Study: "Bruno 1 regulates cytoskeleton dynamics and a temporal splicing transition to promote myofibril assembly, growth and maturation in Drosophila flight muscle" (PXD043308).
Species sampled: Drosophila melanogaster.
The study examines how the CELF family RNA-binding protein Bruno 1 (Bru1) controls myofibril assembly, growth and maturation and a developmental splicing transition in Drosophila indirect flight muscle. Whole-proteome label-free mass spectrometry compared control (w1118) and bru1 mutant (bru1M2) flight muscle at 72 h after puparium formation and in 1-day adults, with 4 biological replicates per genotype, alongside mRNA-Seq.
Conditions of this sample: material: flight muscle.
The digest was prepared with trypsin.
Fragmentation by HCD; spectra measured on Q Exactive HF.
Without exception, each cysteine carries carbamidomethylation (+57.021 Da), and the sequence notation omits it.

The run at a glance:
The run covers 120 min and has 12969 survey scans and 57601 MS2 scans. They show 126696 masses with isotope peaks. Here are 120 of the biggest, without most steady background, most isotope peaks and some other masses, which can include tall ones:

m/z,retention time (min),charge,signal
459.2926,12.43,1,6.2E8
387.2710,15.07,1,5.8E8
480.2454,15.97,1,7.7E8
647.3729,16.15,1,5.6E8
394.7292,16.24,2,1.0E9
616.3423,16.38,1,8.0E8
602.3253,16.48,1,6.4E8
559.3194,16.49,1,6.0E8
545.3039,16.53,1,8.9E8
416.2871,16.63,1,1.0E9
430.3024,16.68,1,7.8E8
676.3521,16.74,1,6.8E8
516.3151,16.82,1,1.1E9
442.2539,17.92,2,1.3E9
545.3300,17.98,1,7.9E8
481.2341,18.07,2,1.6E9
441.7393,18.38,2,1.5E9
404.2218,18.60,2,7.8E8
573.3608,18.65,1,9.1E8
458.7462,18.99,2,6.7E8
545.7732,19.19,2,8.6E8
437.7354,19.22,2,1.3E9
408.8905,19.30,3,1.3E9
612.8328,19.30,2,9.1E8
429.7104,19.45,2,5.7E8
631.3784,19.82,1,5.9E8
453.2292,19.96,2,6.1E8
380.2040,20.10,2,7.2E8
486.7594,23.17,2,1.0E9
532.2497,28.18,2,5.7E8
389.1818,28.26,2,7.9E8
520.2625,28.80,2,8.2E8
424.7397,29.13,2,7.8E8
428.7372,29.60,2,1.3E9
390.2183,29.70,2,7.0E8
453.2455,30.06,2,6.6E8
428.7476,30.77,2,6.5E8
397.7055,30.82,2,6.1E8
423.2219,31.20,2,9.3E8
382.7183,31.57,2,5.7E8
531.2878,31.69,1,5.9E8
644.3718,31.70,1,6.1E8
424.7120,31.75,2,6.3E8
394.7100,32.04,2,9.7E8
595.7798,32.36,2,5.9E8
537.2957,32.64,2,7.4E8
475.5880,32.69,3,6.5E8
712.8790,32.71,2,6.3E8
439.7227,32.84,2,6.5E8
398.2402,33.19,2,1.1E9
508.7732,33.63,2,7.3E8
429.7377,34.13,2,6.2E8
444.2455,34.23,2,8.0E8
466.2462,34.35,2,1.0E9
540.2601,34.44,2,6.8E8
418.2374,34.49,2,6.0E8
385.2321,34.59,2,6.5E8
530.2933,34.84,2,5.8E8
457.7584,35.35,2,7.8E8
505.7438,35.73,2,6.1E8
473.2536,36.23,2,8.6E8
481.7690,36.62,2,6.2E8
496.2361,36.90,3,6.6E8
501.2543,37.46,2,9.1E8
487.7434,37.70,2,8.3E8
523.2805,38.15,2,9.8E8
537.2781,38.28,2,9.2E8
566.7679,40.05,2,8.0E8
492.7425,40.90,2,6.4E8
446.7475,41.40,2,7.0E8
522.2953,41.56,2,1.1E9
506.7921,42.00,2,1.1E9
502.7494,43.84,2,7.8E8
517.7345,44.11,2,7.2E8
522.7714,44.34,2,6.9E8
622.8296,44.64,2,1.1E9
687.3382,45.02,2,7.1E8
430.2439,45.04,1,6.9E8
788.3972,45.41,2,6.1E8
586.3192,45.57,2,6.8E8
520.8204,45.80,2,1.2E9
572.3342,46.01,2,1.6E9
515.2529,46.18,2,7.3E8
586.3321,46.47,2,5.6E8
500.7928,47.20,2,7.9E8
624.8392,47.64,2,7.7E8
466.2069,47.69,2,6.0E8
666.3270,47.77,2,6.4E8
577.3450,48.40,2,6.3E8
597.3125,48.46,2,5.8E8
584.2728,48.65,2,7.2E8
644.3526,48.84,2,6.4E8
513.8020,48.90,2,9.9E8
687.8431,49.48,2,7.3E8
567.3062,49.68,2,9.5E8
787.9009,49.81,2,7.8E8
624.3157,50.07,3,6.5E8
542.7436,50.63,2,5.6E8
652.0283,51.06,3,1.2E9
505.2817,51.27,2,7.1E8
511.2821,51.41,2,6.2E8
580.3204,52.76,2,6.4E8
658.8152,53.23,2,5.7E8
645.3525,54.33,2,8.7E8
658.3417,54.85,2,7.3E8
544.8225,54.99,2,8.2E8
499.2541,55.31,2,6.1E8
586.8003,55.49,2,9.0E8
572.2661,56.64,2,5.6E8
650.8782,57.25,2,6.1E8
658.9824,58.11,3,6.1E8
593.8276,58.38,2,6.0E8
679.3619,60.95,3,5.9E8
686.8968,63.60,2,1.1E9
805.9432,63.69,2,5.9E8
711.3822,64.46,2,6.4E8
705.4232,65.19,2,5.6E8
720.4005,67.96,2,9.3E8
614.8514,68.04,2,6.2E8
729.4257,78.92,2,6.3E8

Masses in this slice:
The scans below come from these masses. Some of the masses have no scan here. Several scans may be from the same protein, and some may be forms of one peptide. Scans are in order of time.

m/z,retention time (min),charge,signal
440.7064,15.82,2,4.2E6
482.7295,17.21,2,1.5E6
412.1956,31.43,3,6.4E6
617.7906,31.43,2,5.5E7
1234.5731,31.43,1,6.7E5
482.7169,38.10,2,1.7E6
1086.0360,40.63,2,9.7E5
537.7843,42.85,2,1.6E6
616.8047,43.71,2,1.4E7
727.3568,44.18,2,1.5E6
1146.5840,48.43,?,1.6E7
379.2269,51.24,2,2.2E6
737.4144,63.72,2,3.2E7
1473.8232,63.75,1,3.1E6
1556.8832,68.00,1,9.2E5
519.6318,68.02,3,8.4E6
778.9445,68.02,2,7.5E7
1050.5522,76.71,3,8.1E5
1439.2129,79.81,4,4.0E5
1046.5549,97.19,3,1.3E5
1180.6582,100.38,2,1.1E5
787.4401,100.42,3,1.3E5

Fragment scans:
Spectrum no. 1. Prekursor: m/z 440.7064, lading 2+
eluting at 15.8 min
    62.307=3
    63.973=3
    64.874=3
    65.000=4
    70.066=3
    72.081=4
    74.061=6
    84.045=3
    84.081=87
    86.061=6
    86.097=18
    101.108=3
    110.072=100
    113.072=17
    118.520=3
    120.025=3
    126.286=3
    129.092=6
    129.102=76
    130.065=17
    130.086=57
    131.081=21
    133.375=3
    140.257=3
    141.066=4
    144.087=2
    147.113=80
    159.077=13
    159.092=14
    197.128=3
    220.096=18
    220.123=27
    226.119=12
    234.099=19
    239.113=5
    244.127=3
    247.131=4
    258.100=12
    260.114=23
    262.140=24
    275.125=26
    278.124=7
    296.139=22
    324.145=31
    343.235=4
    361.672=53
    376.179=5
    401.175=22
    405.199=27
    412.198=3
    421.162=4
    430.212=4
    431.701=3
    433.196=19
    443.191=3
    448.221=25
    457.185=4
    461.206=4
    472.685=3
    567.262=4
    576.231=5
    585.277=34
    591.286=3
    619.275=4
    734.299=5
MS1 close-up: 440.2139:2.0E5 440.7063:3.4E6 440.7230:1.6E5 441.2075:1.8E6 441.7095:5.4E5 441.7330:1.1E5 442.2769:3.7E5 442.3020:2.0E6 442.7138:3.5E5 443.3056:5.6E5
Interpreted peaks: 74.061 = immonium T | 84.081 = immonium K-17 | 101.108 = immonium K | 110.072 = immonium H | 129.102 = y1-18 | 130.086 = y1-17 | 131.081 = a2 | 141.066 = b2-18 | 147.113 = y1 | 159.077 = b2 | 159.092 = immonium W | 239.113 = internal-TH | 244.127 = y2-18 | 247.131 = internal-HH-28 | 262.140 = y2 | 275.125 = internal-HH | 278.124 = b3-18 | 296.139 = b3 | 324.145 = internal-HW | 361.672 = y5^2 | 405.199 = a4 | 412.198 = y6^2 | 430.212 = y3-18 | 431.701 = precursor-18^2 | 433.196 = b4 | 448.221 = y3 | 461.206 = internal-HHW | 567.262 = y4-18 | 576.231 = internal-HHWD | 585.277 = y4 | 619.275 = b5 | 734.299 = b6
Call: GTHHWDK [almost certain]

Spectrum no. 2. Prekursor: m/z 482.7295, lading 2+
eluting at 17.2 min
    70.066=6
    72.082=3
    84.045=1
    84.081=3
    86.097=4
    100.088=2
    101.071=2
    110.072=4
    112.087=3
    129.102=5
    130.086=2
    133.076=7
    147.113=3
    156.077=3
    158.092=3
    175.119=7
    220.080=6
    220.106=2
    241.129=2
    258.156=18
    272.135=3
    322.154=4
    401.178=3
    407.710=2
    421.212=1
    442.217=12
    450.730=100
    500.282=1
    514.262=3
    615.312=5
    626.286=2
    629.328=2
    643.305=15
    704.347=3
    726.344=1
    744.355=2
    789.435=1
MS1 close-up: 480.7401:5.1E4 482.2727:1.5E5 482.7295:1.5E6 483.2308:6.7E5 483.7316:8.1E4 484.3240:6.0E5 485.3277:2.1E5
Interpreted peaks: 84.045 = immonium E-18 | 86.097 = immonium L/I | 112.087 = immonium R-17 | 158.092 = y1-17 | 175.119 = y1 | 258.156 = y2-64 | 272.135 = b2 | 322.154 = y2 | 401.178 = b3 | 450.730 = precursor-64^2 | 500.282 = y4-64 | 514.262 = b4 | 615.312 = a5 | 629.328 = y5-64 | 643.305 = b5 | 726.344 = b6-64 | 744.355 = y6-64
Call: RDEIEM(ox)R [almost certain]

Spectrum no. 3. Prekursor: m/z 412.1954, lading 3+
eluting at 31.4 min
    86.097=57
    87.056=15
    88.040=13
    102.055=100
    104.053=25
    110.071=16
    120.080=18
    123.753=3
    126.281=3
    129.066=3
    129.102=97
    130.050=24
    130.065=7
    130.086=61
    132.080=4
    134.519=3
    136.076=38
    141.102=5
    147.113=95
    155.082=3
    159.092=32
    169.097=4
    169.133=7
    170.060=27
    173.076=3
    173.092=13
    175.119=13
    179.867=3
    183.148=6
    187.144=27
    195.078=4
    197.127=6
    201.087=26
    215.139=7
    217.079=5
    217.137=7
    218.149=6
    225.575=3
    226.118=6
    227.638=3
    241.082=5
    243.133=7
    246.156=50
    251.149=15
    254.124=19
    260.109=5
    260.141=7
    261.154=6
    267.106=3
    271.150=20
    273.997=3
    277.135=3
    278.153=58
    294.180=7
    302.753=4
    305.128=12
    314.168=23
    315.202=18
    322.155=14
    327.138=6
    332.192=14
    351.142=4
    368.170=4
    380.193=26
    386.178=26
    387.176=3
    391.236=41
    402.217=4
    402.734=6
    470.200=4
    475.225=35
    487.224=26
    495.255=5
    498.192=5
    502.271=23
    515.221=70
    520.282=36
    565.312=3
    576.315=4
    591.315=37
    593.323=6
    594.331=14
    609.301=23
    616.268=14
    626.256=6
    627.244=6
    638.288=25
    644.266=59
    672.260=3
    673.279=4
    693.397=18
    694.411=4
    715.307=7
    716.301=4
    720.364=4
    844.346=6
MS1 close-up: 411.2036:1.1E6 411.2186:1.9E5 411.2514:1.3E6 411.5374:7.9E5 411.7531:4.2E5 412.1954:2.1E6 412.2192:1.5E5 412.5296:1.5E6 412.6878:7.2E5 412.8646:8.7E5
Interpreted peaks: 86.097 = immonium L/I | 87.056 = a1 | 88.040 = immonium D | 102.055 = immonium E | 104.053 = immonium M | 129.102 = y1-18 | 130.086 = y1-17 | 147.113 = y1 | 173.092 = internal-EA-28 | 201.087 = internal-EA | 215.139 = internal-EL-28 | 243.133 = internal-EL | 254.124 = b2-17 | 260.141 = y2-18 | 271.150 = b2 | 278.153 = y2 | 368.170 = b3-18 | 386.178 = b3 | 391.236 = y3 | 487.224 = a4 | 498.192 = b4-17 | 502.271 = y4-18 | 515.221 = b4 | 520.282 = y4 | 591.315 = y5 | 616.268 = a5 | 626.256 = b5-18 | 627.244 = b5-17 | 644.266 = b5 | 715.307 = b6 | 720.364 = y6 | 844.346 = b7
Call: NRDEEAELMK [almost certain]

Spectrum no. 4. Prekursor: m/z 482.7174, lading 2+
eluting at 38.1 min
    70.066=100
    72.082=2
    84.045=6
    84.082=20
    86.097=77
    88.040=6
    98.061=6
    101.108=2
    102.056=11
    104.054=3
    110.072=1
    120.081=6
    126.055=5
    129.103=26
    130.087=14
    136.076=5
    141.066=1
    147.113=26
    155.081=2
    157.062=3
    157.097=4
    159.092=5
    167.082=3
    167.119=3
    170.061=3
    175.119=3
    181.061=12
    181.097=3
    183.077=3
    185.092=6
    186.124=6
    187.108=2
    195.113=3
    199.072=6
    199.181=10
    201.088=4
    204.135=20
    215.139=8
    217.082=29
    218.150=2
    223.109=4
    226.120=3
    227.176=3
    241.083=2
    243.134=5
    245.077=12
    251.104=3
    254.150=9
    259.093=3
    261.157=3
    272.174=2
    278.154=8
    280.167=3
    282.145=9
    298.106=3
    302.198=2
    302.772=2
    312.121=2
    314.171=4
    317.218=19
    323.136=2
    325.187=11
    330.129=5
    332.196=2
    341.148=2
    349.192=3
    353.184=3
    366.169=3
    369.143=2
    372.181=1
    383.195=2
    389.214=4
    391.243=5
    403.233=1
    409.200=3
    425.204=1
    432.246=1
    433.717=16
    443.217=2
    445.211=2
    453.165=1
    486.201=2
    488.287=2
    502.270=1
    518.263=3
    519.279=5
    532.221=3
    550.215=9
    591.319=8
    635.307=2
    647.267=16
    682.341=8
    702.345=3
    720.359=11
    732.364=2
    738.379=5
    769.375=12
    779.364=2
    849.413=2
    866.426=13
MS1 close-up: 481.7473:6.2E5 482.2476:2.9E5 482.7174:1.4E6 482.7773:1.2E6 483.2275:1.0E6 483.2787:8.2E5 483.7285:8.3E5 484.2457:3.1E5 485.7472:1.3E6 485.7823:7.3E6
Against scan 3, this peptide measures about 270.14 Da lighter. Recurring here: that scan's y1, y2, y3, y5 and y6. Moved by the same mass: scan 3's b4 to 245.077 (b2 here).
Interpreted peaks: 84.045 = immonium E-18 | 84.082 = immonium K-17 | 86.097 = immonium L/I | 88.040 = a1 | 101.108 = immonium K | 102.056 = immonium E | 104.054 = immonium M | 129.103 = y1-18 | 130.087 = y1-17 | 147.113 = y1 | 217.082 = a2 | 245.077 = b2 | 278.154 = y2 | 312.121 = internal-EEA-18 | 314.171 = internal-AEL | 330.129 = internal-EEA | 391.243 = y3 | 425.204 = y7^2 | 443.217 = internal-EAEL | 445.211 = internal-AELM | 502.270 = y4-18 | 591.319 = y5 | 702.345 = y6-18 | 720.359 = y6 | 849.413 = y7
Call: DEEAELMK [almost certain]
Probably mixed in: ILSYVGANK, 2+, precursor 482.78. Ions: 227.176 = b2 | 261.157 = y2 | 332.196 = y3 | 389.214 = y4 | 488.287 = y5 | 738.379 = y7

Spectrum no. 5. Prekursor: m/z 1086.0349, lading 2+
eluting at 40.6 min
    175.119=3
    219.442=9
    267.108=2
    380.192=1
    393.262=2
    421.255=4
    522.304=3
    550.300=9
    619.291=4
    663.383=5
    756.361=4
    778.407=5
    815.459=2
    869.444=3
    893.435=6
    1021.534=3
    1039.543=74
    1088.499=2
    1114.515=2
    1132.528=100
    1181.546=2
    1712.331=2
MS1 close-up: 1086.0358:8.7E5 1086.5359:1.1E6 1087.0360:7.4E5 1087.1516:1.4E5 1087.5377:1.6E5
Interpreted peaks: no ion series assigned
Call: not identified

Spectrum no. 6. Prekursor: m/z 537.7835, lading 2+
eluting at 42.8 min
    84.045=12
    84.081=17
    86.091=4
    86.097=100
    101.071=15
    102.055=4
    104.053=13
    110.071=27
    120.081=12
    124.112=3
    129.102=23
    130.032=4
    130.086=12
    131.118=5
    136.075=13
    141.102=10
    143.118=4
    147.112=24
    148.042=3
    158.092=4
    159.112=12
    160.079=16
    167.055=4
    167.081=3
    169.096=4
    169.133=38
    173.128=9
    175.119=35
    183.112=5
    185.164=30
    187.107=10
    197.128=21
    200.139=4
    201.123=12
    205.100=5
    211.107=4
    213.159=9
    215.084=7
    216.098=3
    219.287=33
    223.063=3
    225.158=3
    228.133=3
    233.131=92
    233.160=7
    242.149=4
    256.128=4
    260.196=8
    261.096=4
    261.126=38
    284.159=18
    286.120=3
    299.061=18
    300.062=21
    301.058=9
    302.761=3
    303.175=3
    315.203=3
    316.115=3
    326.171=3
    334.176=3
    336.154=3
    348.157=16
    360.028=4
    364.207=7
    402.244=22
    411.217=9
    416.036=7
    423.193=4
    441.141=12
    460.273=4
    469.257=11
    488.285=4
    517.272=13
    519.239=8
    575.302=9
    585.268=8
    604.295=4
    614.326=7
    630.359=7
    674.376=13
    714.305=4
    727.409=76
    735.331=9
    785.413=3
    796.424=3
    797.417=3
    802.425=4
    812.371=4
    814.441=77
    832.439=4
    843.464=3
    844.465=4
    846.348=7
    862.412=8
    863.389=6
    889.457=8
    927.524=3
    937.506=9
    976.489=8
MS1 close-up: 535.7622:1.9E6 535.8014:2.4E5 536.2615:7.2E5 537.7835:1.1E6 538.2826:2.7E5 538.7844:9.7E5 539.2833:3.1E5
Interpreted peaks: 84.045 = immonium Q-17 | 86.097 = immonium L/I | 101.071 = immonium Q | 104.053 = immonium M | 158.092 = y1-17 | 173.128 = internal-IS-28 | 175.119 = y1 | 183.112 = internal-IS-18 | 197.128 = b2-64 | 200.139 = internal-VQ-28 | 201.123 = internal-IS | 228.133 = internal-VQ | 233.131 = a2 | 261.126 = b2 | 284.159 = b3-64 | 303.175 = y2 | 326.171 = internal-PLD | 348.157 = b3 | 364.207 = y6^2 | 402.244 = y3 | 517.272 = y4 | 630.359 = y5 | 727.409 = y6 | 796.424 = y7-18 | 797.417 = y7-17 | 814.441 = y7 | 927.524 = y8
Call: M(ox)ISPLDVQR [almost certain]
Probably mixed in: VSSQVDAEIK, 2+, precursor 538.29. Ions: 147.112 = y1 | 187.107 = b2 | 260.196 = y2 | 460.273 = y4 | 575.302 = y5 | 802.425 = y7 | 889.457 = y8 | 976.489 = y9

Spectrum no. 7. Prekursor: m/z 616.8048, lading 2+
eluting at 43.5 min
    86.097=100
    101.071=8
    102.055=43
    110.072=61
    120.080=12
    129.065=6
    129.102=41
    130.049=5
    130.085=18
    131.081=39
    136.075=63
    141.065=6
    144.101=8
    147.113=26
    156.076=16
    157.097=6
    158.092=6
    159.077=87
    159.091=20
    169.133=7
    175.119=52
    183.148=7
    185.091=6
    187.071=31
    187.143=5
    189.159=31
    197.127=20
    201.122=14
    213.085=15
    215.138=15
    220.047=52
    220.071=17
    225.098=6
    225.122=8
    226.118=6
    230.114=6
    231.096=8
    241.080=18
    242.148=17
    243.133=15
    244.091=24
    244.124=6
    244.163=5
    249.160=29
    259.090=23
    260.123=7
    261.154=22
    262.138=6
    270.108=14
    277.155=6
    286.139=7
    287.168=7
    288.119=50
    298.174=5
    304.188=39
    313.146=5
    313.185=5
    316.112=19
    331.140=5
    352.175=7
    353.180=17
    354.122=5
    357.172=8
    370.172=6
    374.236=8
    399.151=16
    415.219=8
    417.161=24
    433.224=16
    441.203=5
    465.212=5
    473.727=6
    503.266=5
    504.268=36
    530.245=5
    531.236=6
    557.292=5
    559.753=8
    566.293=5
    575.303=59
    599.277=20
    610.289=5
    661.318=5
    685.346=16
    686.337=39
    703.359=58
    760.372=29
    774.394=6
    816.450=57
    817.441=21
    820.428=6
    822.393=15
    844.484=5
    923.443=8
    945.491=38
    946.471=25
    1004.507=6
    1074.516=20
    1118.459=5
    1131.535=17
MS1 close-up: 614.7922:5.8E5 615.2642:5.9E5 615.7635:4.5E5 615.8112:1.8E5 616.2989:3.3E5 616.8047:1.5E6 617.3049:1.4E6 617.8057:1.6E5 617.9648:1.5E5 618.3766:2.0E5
Interpreted peaks: 86.097 = immonium L/I | 101.071 = immonium Q | 102.055 = a1 | 129.102 = y1-18 | 130.085 = y1-17 | 147.113 = y1 | 213.085 = b2-18 | 231.096 = b2 | 262.138 = y2 | 270.108 = internal-TAD-18 | 288.119 = internal-TAD | 313.185 = internal-LQA | 399.151 = b4-18 | 417.161 = b4 | 504.268 = y4 | 530.245 = b5 | 557.292 = y5-18 | 575.303 = y5 | 685.346 = y6-18 | 686.337 = y6-17 | 703.359 = y6 | 816.450 = y7
Call: ETADLQAEIDK [almost certain]

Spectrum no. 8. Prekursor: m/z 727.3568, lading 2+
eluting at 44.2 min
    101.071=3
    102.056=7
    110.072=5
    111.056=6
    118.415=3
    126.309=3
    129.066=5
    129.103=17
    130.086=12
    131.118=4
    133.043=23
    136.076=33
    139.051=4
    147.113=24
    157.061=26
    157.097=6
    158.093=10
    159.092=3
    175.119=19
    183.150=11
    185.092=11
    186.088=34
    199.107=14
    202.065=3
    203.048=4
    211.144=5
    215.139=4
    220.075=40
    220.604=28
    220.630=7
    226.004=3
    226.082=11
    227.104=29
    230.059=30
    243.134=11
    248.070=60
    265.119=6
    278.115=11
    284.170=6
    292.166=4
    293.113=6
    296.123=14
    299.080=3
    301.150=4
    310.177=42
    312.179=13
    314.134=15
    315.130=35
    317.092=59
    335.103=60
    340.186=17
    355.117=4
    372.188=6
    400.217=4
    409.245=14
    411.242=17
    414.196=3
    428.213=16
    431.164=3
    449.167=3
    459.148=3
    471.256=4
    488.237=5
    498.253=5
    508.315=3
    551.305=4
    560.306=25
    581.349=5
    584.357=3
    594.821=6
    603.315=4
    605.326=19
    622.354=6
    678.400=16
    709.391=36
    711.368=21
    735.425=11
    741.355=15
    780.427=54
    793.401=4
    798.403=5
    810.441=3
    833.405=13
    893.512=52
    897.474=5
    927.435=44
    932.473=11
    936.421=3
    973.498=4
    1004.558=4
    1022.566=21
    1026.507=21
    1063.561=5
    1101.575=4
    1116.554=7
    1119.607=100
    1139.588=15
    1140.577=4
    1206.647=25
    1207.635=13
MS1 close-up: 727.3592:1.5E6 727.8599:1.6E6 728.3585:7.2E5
Interpreted peaks: 102.056 = immonium E | 129.103 = y1-18 | 130.086 = y1-17 | 133.043 = a1 | 136.076 = immonium Y | 147.113 = y1 | 157.097 = internal-SP-28 | 185.092 = internal-SP | 199.107 = internal-PE-28 | 215.139 = internal-EL-28 | 220.075 = a2 | 227.104 = internal-PE | 230.059 = b2-18 | 243.134 = internal-EL | 248.070 = b2 | 292.166 = y2-18 | 296.123 = internal-SPE-18 | 301.150 = internal-SNV | 310.177 = y2 | 314.134 = internal-SPE | 317.092 = b3-18 | 335.103 = b3 | 340.186 = internal-PEL | 372.188 = internal-ASNV | 400.217 = internal-SNVV | 409.245 = y3 | 498.253 = internal-PELAS | 508.315 = y4 | 551.305 = y10-18^2 | 560.306 = y10^2 | 594.821 = y11-18^2 | 605.326 = y5-17 | 622.354 = y5 | 709.391 = y6 | 780.427 = y7 | 893.512 = y8 | 1119.607 = y10 | 1206.647 = y11
Call: CSSPELASNVVYK [almost certain]

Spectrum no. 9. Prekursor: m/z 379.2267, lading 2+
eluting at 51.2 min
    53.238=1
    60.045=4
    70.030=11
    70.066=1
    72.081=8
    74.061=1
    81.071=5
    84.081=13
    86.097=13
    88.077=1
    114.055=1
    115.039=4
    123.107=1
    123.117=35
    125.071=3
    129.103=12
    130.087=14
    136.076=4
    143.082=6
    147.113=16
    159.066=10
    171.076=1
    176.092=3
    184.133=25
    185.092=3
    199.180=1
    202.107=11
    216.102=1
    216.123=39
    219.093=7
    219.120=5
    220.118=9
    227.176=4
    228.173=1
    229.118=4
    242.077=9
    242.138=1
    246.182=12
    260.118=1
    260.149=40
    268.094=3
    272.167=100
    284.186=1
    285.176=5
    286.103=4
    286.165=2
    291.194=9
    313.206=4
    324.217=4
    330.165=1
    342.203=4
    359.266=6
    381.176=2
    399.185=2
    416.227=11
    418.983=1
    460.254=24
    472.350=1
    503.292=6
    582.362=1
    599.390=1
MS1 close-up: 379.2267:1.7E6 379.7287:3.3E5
Interpreted peaks: 60.045 = immonium S | 72.081 = immonium V | 74.061 = immonium T | 84.081 = immonium K-17 | 86.097 = immonium L/I | 129.103 = y1-18 | 130.087 = y1-17 | 147.113 = y1 | 185.092 = a2 | 246.182 = y2 | 359.266 = y3 | 381.176 = b4-18 | 399.185 = b4
Call: (pyro)-QTSVLVK [less likely]

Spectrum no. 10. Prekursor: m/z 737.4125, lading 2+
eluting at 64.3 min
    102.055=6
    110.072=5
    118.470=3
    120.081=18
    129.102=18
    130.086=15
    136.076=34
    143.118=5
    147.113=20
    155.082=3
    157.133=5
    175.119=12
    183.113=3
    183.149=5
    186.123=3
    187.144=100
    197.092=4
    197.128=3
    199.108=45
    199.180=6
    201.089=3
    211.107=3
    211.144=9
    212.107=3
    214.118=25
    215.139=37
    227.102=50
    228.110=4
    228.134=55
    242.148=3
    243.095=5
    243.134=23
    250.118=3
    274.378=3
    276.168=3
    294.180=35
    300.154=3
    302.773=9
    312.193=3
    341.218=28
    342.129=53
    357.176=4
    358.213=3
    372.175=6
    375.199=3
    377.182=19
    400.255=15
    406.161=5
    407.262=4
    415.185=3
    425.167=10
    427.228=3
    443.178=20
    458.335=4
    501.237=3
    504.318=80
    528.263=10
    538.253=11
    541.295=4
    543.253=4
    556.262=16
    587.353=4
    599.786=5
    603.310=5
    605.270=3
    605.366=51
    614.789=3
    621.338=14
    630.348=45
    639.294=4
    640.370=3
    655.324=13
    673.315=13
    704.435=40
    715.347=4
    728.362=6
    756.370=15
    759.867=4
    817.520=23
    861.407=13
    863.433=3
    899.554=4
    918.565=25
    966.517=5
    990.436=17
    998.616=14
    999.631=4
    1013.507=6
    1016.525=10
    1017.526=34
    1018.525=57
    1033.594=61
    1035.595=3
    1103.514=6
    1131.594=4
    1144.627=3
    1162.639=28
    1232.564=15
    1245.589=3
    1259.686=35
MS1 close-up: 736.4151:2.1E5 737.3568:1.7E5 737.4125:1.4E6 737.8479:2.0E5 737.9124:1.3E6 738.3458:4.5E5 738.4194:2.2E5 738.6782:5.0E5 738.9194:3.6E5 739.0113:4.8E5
Interpreted peaks: 102.055 = immonium E | 120.081 = immonium F | 129.102 = y1-18 | 130.086 = y1-17 | 147.113 = y1 | 183.149 = internal-LP-28 | 187.144 = a2 | 197.128 = b2-18 | 199.108 = internal-TP | 211.144 = internal-LP | 215.139 = b2 | 227.102 = internal-PE | 294.180 = y2 | 312.193 = b3 | 342.129 = internal-PED | 358.213 = internal-PIF | 400.255 = y7-18^2 | 407.262 = y3 | 443.178 = internal-PEDT | 504.318 = y4 | 528.263 = a5 | 538.253 = b5-18 | 556.262 = b5 | 587.353 = y5-18 | 605.366 = y5 | 621.338 = y11-18^2 | 630.348 = y11^2 | 639.294 = b6-18 | 704.435 = y6 | 817.520 = y7 | 918.565 = y8 | 1033.594 = y9 | 1144.627 = y10-18 | 1162.639 = y10 | 1259.686 = y11
Call: TLPEDTLVTPIFK [almost certain]

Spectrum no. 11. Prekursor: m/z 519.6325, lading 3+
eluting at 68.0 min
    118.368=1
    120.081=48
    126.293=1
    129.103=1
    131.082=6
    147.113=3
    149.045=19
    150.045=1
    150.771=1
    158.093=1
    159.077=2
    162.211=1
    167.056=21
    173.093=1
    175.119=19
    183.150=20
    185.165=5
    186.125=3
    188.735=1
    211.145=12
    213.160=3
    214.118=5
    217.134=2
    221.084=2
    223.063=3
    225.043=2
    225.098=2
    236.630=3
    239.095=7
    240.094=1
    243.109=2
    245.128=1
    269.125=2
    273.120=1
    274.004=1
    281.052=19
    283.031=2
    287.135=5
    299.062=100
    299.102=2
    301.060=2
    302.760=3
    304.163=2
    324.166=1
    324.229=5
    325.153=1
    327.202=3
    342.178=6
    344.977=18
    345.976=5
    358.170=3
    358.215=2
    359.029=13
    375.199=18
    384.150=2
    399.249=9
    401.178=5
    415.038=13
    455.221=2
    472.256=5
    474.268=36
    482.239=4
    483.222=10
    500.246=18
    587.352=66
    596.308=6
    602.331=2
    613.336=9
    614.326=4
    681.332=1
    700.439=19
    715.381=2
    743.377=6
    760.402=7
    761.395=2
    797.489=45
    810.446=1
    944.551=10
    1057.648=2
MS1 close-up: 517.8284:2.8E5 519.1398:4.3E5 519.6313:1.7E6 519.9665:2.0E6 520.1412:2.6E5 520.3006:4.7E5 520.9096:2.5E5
Interpreted peaks: 120.081 = immonium F | 131.082 = a2 | 158.093 = y1-17 | 159.077 = b2 | 175.119 = y1 | 183.150 = internal-PI-28 | 185.165 = internal-VI-28 | 186.125 = internal-NV-28 | 211.145 = internal-PI | 213.160 = internal-VI | 214.118 = internal-NV | 217.134 = internal-FP-28 | 243.109 = internal-QN | 245.128 = internal-FP | 269.125 = b3-18 | 287.135 = b3 | 304.163 = y2 | 324.229 = internal-PIL | 327.202 = internal-NVI | 342.178 = internal-QNV | 358.170 = y3-17 | 358.215 = internal-IFP | 375.199 = y3 | 384.150 = b4-17 | 399.249 = y7^2 | 401.178 = b4 | 472.256 = a5 | 474.268 = y4 | 482.239 = b5-18 | 483.222 = b5-17 | 500.246 = b5 | 587.352 = y5 | 596.308 = b6-17 | 613.336 = b6 | 700.439 = y6 | 743.377 = b7-17 | 760.402 = b7 | 797.489 = y7 | 944.551 = y8 | 1057.648 = y9
Call: SAQNVIFPILVAER [almost certain]

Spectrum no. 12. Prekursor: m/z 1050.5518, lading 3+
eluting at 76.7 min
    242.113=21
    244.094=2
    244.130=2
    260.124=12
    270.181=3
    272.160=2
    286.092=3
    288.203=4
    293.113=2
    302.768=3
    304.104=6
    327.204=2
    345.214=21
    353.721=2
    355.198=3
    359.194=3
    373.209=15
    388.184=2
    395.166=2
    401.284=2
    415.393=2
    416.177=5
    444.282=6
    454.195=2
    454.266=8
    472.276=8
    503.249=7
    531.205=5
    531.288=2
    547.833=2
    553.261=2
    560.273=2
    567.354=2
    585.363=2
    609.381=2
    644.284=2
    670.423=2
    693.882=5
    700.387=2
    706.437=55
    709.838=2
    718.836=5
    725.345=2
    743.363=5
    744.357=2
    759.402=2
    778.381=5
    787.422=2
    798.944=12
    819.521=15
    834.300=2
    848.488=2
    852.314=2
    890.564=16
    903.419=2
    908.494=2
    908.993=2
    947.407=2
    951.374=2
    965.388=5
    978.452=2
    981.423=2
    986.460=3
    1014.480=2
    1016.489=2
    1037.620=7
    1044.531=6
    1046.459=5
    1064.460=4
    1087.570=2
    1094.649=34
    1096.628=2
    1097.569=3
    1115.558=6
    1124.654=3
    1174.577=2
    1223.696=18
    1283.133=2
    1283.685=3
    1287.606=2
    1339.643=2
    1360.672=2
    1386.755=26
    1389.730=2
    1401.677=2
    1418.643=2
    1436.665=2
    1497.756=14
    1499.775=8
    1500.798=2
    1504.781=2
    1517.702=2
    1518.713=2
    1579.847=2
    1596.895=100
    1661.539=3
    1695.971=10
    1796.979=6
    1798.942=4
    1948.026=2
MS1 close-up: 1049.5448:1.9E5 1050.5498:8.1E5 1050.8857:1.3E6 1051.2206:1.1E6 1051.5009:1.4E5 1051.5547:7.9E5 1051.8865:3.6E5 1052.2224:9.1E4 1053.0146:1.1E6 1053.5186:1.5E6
Interpreted peaks: 288.203 = y2 | 503.249 = y8^2 | 560.273 = y9^2 | 744.357 = b7 | 759.402 = b14^2 | 1044.531 = precursor-17^3 | 1283.133 = y21^2 | 1389.730 = b13 | 1500.798 = b14-17 | 1518.713 = y12
Call: IISGNVCGLPQLHKLRQDNCGLYSHIR isolated at M+1 [about even]

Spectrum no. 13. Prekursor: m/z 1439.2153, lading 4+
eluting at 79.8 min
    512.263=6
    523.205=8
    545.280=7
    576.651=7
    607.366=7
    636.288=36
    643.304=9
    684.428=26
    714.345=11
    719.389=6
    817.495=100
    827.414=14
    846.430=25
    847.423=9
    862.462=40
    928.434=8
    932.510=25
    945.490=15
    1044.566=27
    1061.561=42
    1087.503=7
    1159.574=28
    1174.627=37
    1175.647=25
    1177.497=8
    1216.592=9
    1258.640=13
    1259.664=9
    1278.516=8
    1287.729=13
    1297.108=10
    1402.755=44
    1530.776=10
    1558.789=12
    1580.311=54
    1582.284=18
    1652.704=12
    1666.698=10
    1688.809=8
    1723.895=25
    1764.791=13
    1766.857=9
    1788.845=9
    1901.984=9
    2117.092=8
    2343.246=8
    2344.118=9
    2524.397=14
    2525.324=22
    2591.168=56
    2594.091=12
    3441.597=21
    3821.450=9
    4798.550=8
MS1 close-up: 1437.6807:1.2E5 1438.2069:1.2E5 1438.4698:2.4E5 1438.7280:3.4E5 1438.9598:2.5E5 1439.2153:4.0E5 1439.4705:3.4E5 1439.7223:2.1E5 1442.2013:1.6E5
Interpreted peaks: no ion series assigned
Call: unknown

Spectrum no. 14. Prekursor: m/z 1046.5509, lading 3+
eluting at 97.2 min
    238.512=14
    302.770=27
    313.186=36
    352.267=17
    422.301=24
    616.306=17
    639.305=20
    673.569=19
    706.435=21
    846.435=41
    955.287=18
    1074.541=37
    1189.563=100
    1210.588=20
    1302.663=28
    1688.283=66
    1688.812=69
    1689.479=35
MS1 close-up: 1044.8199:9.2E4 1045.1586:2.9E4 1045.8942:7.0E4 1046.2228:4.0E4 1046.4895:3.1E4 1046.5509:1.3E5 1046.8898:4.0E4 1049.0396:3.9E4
Interpreted peaks: 313.186 = b3 | 846.435 = y7 | 1074.541 = y9 | 1189.563 = y10 | 1302.663 = y11
Call: LAQIGDIVQMLHNSSLLIDDIEDNSILR isolated at M+2 [about even]; LAQIGDIVQMLHN(deam)SSLLIDDIEDNSILR isolated at M+1 [less likely]
The 1 Da shift has two readings: isotope or deamidation.

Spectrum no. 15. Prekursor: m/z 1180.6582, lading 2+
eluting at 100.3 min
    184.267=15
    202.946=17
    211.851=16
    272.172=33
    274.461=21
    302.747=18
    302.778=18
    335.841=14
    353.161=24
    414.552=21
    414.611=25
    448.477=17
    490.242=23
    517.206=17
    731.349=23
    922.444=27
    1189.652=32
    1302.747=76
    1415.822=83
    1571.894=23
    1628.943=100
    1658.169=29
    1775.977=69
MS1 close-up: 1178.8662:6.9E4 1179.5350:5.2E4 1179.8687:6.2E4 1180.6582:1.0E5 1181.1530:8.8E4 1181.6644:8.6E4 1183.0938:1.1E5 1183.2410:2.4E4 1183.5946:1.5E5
Interpreted peaks: 272.172 = y2 | 1189.652 = y10 | 1302.747 = y11 | 1415.822 = y12 | 1571.894 = y14 | 1628.943 = y15 | 1775.977 = y16
Call: TIPSWFGGVLLSEYVLNLVPR [highly likely]

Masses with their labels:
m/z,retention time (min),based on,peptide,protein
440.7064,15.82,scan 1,GTHHWDK,Coq3
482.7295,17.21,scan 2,RDEIEM(ox)R,ND-B16.6
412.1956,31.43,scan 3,NRDEEAELMK,ND-B16.6
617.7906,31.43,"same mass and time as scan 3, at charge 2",NRDEEAELMK,ND-B16.6
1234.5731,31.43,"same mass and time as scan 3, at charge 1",NRDEEAELMK,ND-B16.6
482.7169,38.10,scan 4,DEEAELMK,ND-B16.6
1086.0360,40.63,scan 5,not assigned,-
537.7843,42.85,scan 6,M(ox)ISPLDVQR,Coq3
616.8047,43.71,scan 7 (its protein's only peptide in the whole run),ETADLQAEIDK,RE27477p (Q9VRT6) (rests on one peptide)
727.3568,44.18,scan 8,CSSPELASNVVYK,Coq3
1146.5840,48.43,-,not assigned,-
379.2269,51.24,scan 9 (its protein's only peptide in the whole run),(pyro)-QTSVLVK (only a guess),"kl-2, if the peptide is right (rests on one peptide)"
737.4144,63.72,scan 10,TLPEDTLVTPIFK,ND-B16.6
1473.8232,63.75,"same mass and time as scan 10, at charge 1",TLPEDTLVTPIFK,ND-B16.6
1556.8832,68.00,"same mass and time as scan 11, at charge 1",SAQNVIFPILVAER,ND-B16.6
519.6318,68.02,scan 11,SAQNVIFPILVAER,ND-B16.6
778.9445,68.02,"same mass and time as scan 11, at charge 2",SAQNVIFPILVAER,ND-B16.6
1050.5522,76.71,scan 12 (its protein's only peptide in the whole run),IISGNVCGLPQLHKLRQDNCGLYSHIR isolated at M+1 (uncertain),"Pepck1, if the peptide is right (rests on one peptide)"
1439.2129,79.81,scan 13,not assigned,-
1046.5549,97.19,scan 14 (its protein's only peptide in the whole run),LAQIGDIVQMLHNSSLLIDDIEDNSILR isolated at M+2 (only a guess),"Geranylgeranyl pyrophosphate synthase (O61539), if the peptide is right (rests on one peptide)"
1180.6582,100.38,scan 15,TIPSWFGGVLLSEYVLNLVPR,Coq3
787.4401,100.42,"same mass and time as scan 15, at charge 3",TIPSWFGGVLLSEYVLNLVPR,Coq3

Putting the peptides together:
- Scans 1, 6, 8 and 15: 4 peptides of SD02225p (Coq3, Q95R84). These scans cover residues 81-93 and 148-184 of its 252 residues.
- Scans 2, 3, 4, 10 and 11: 5 peptides of NADH dehydrogenase [ubiquinone] 1 alpha subcomplex subunit 13 (ND-B16.6, Q9W402). These scans cover residues 63-83, 94-103 and 121-133 of its 154 residues.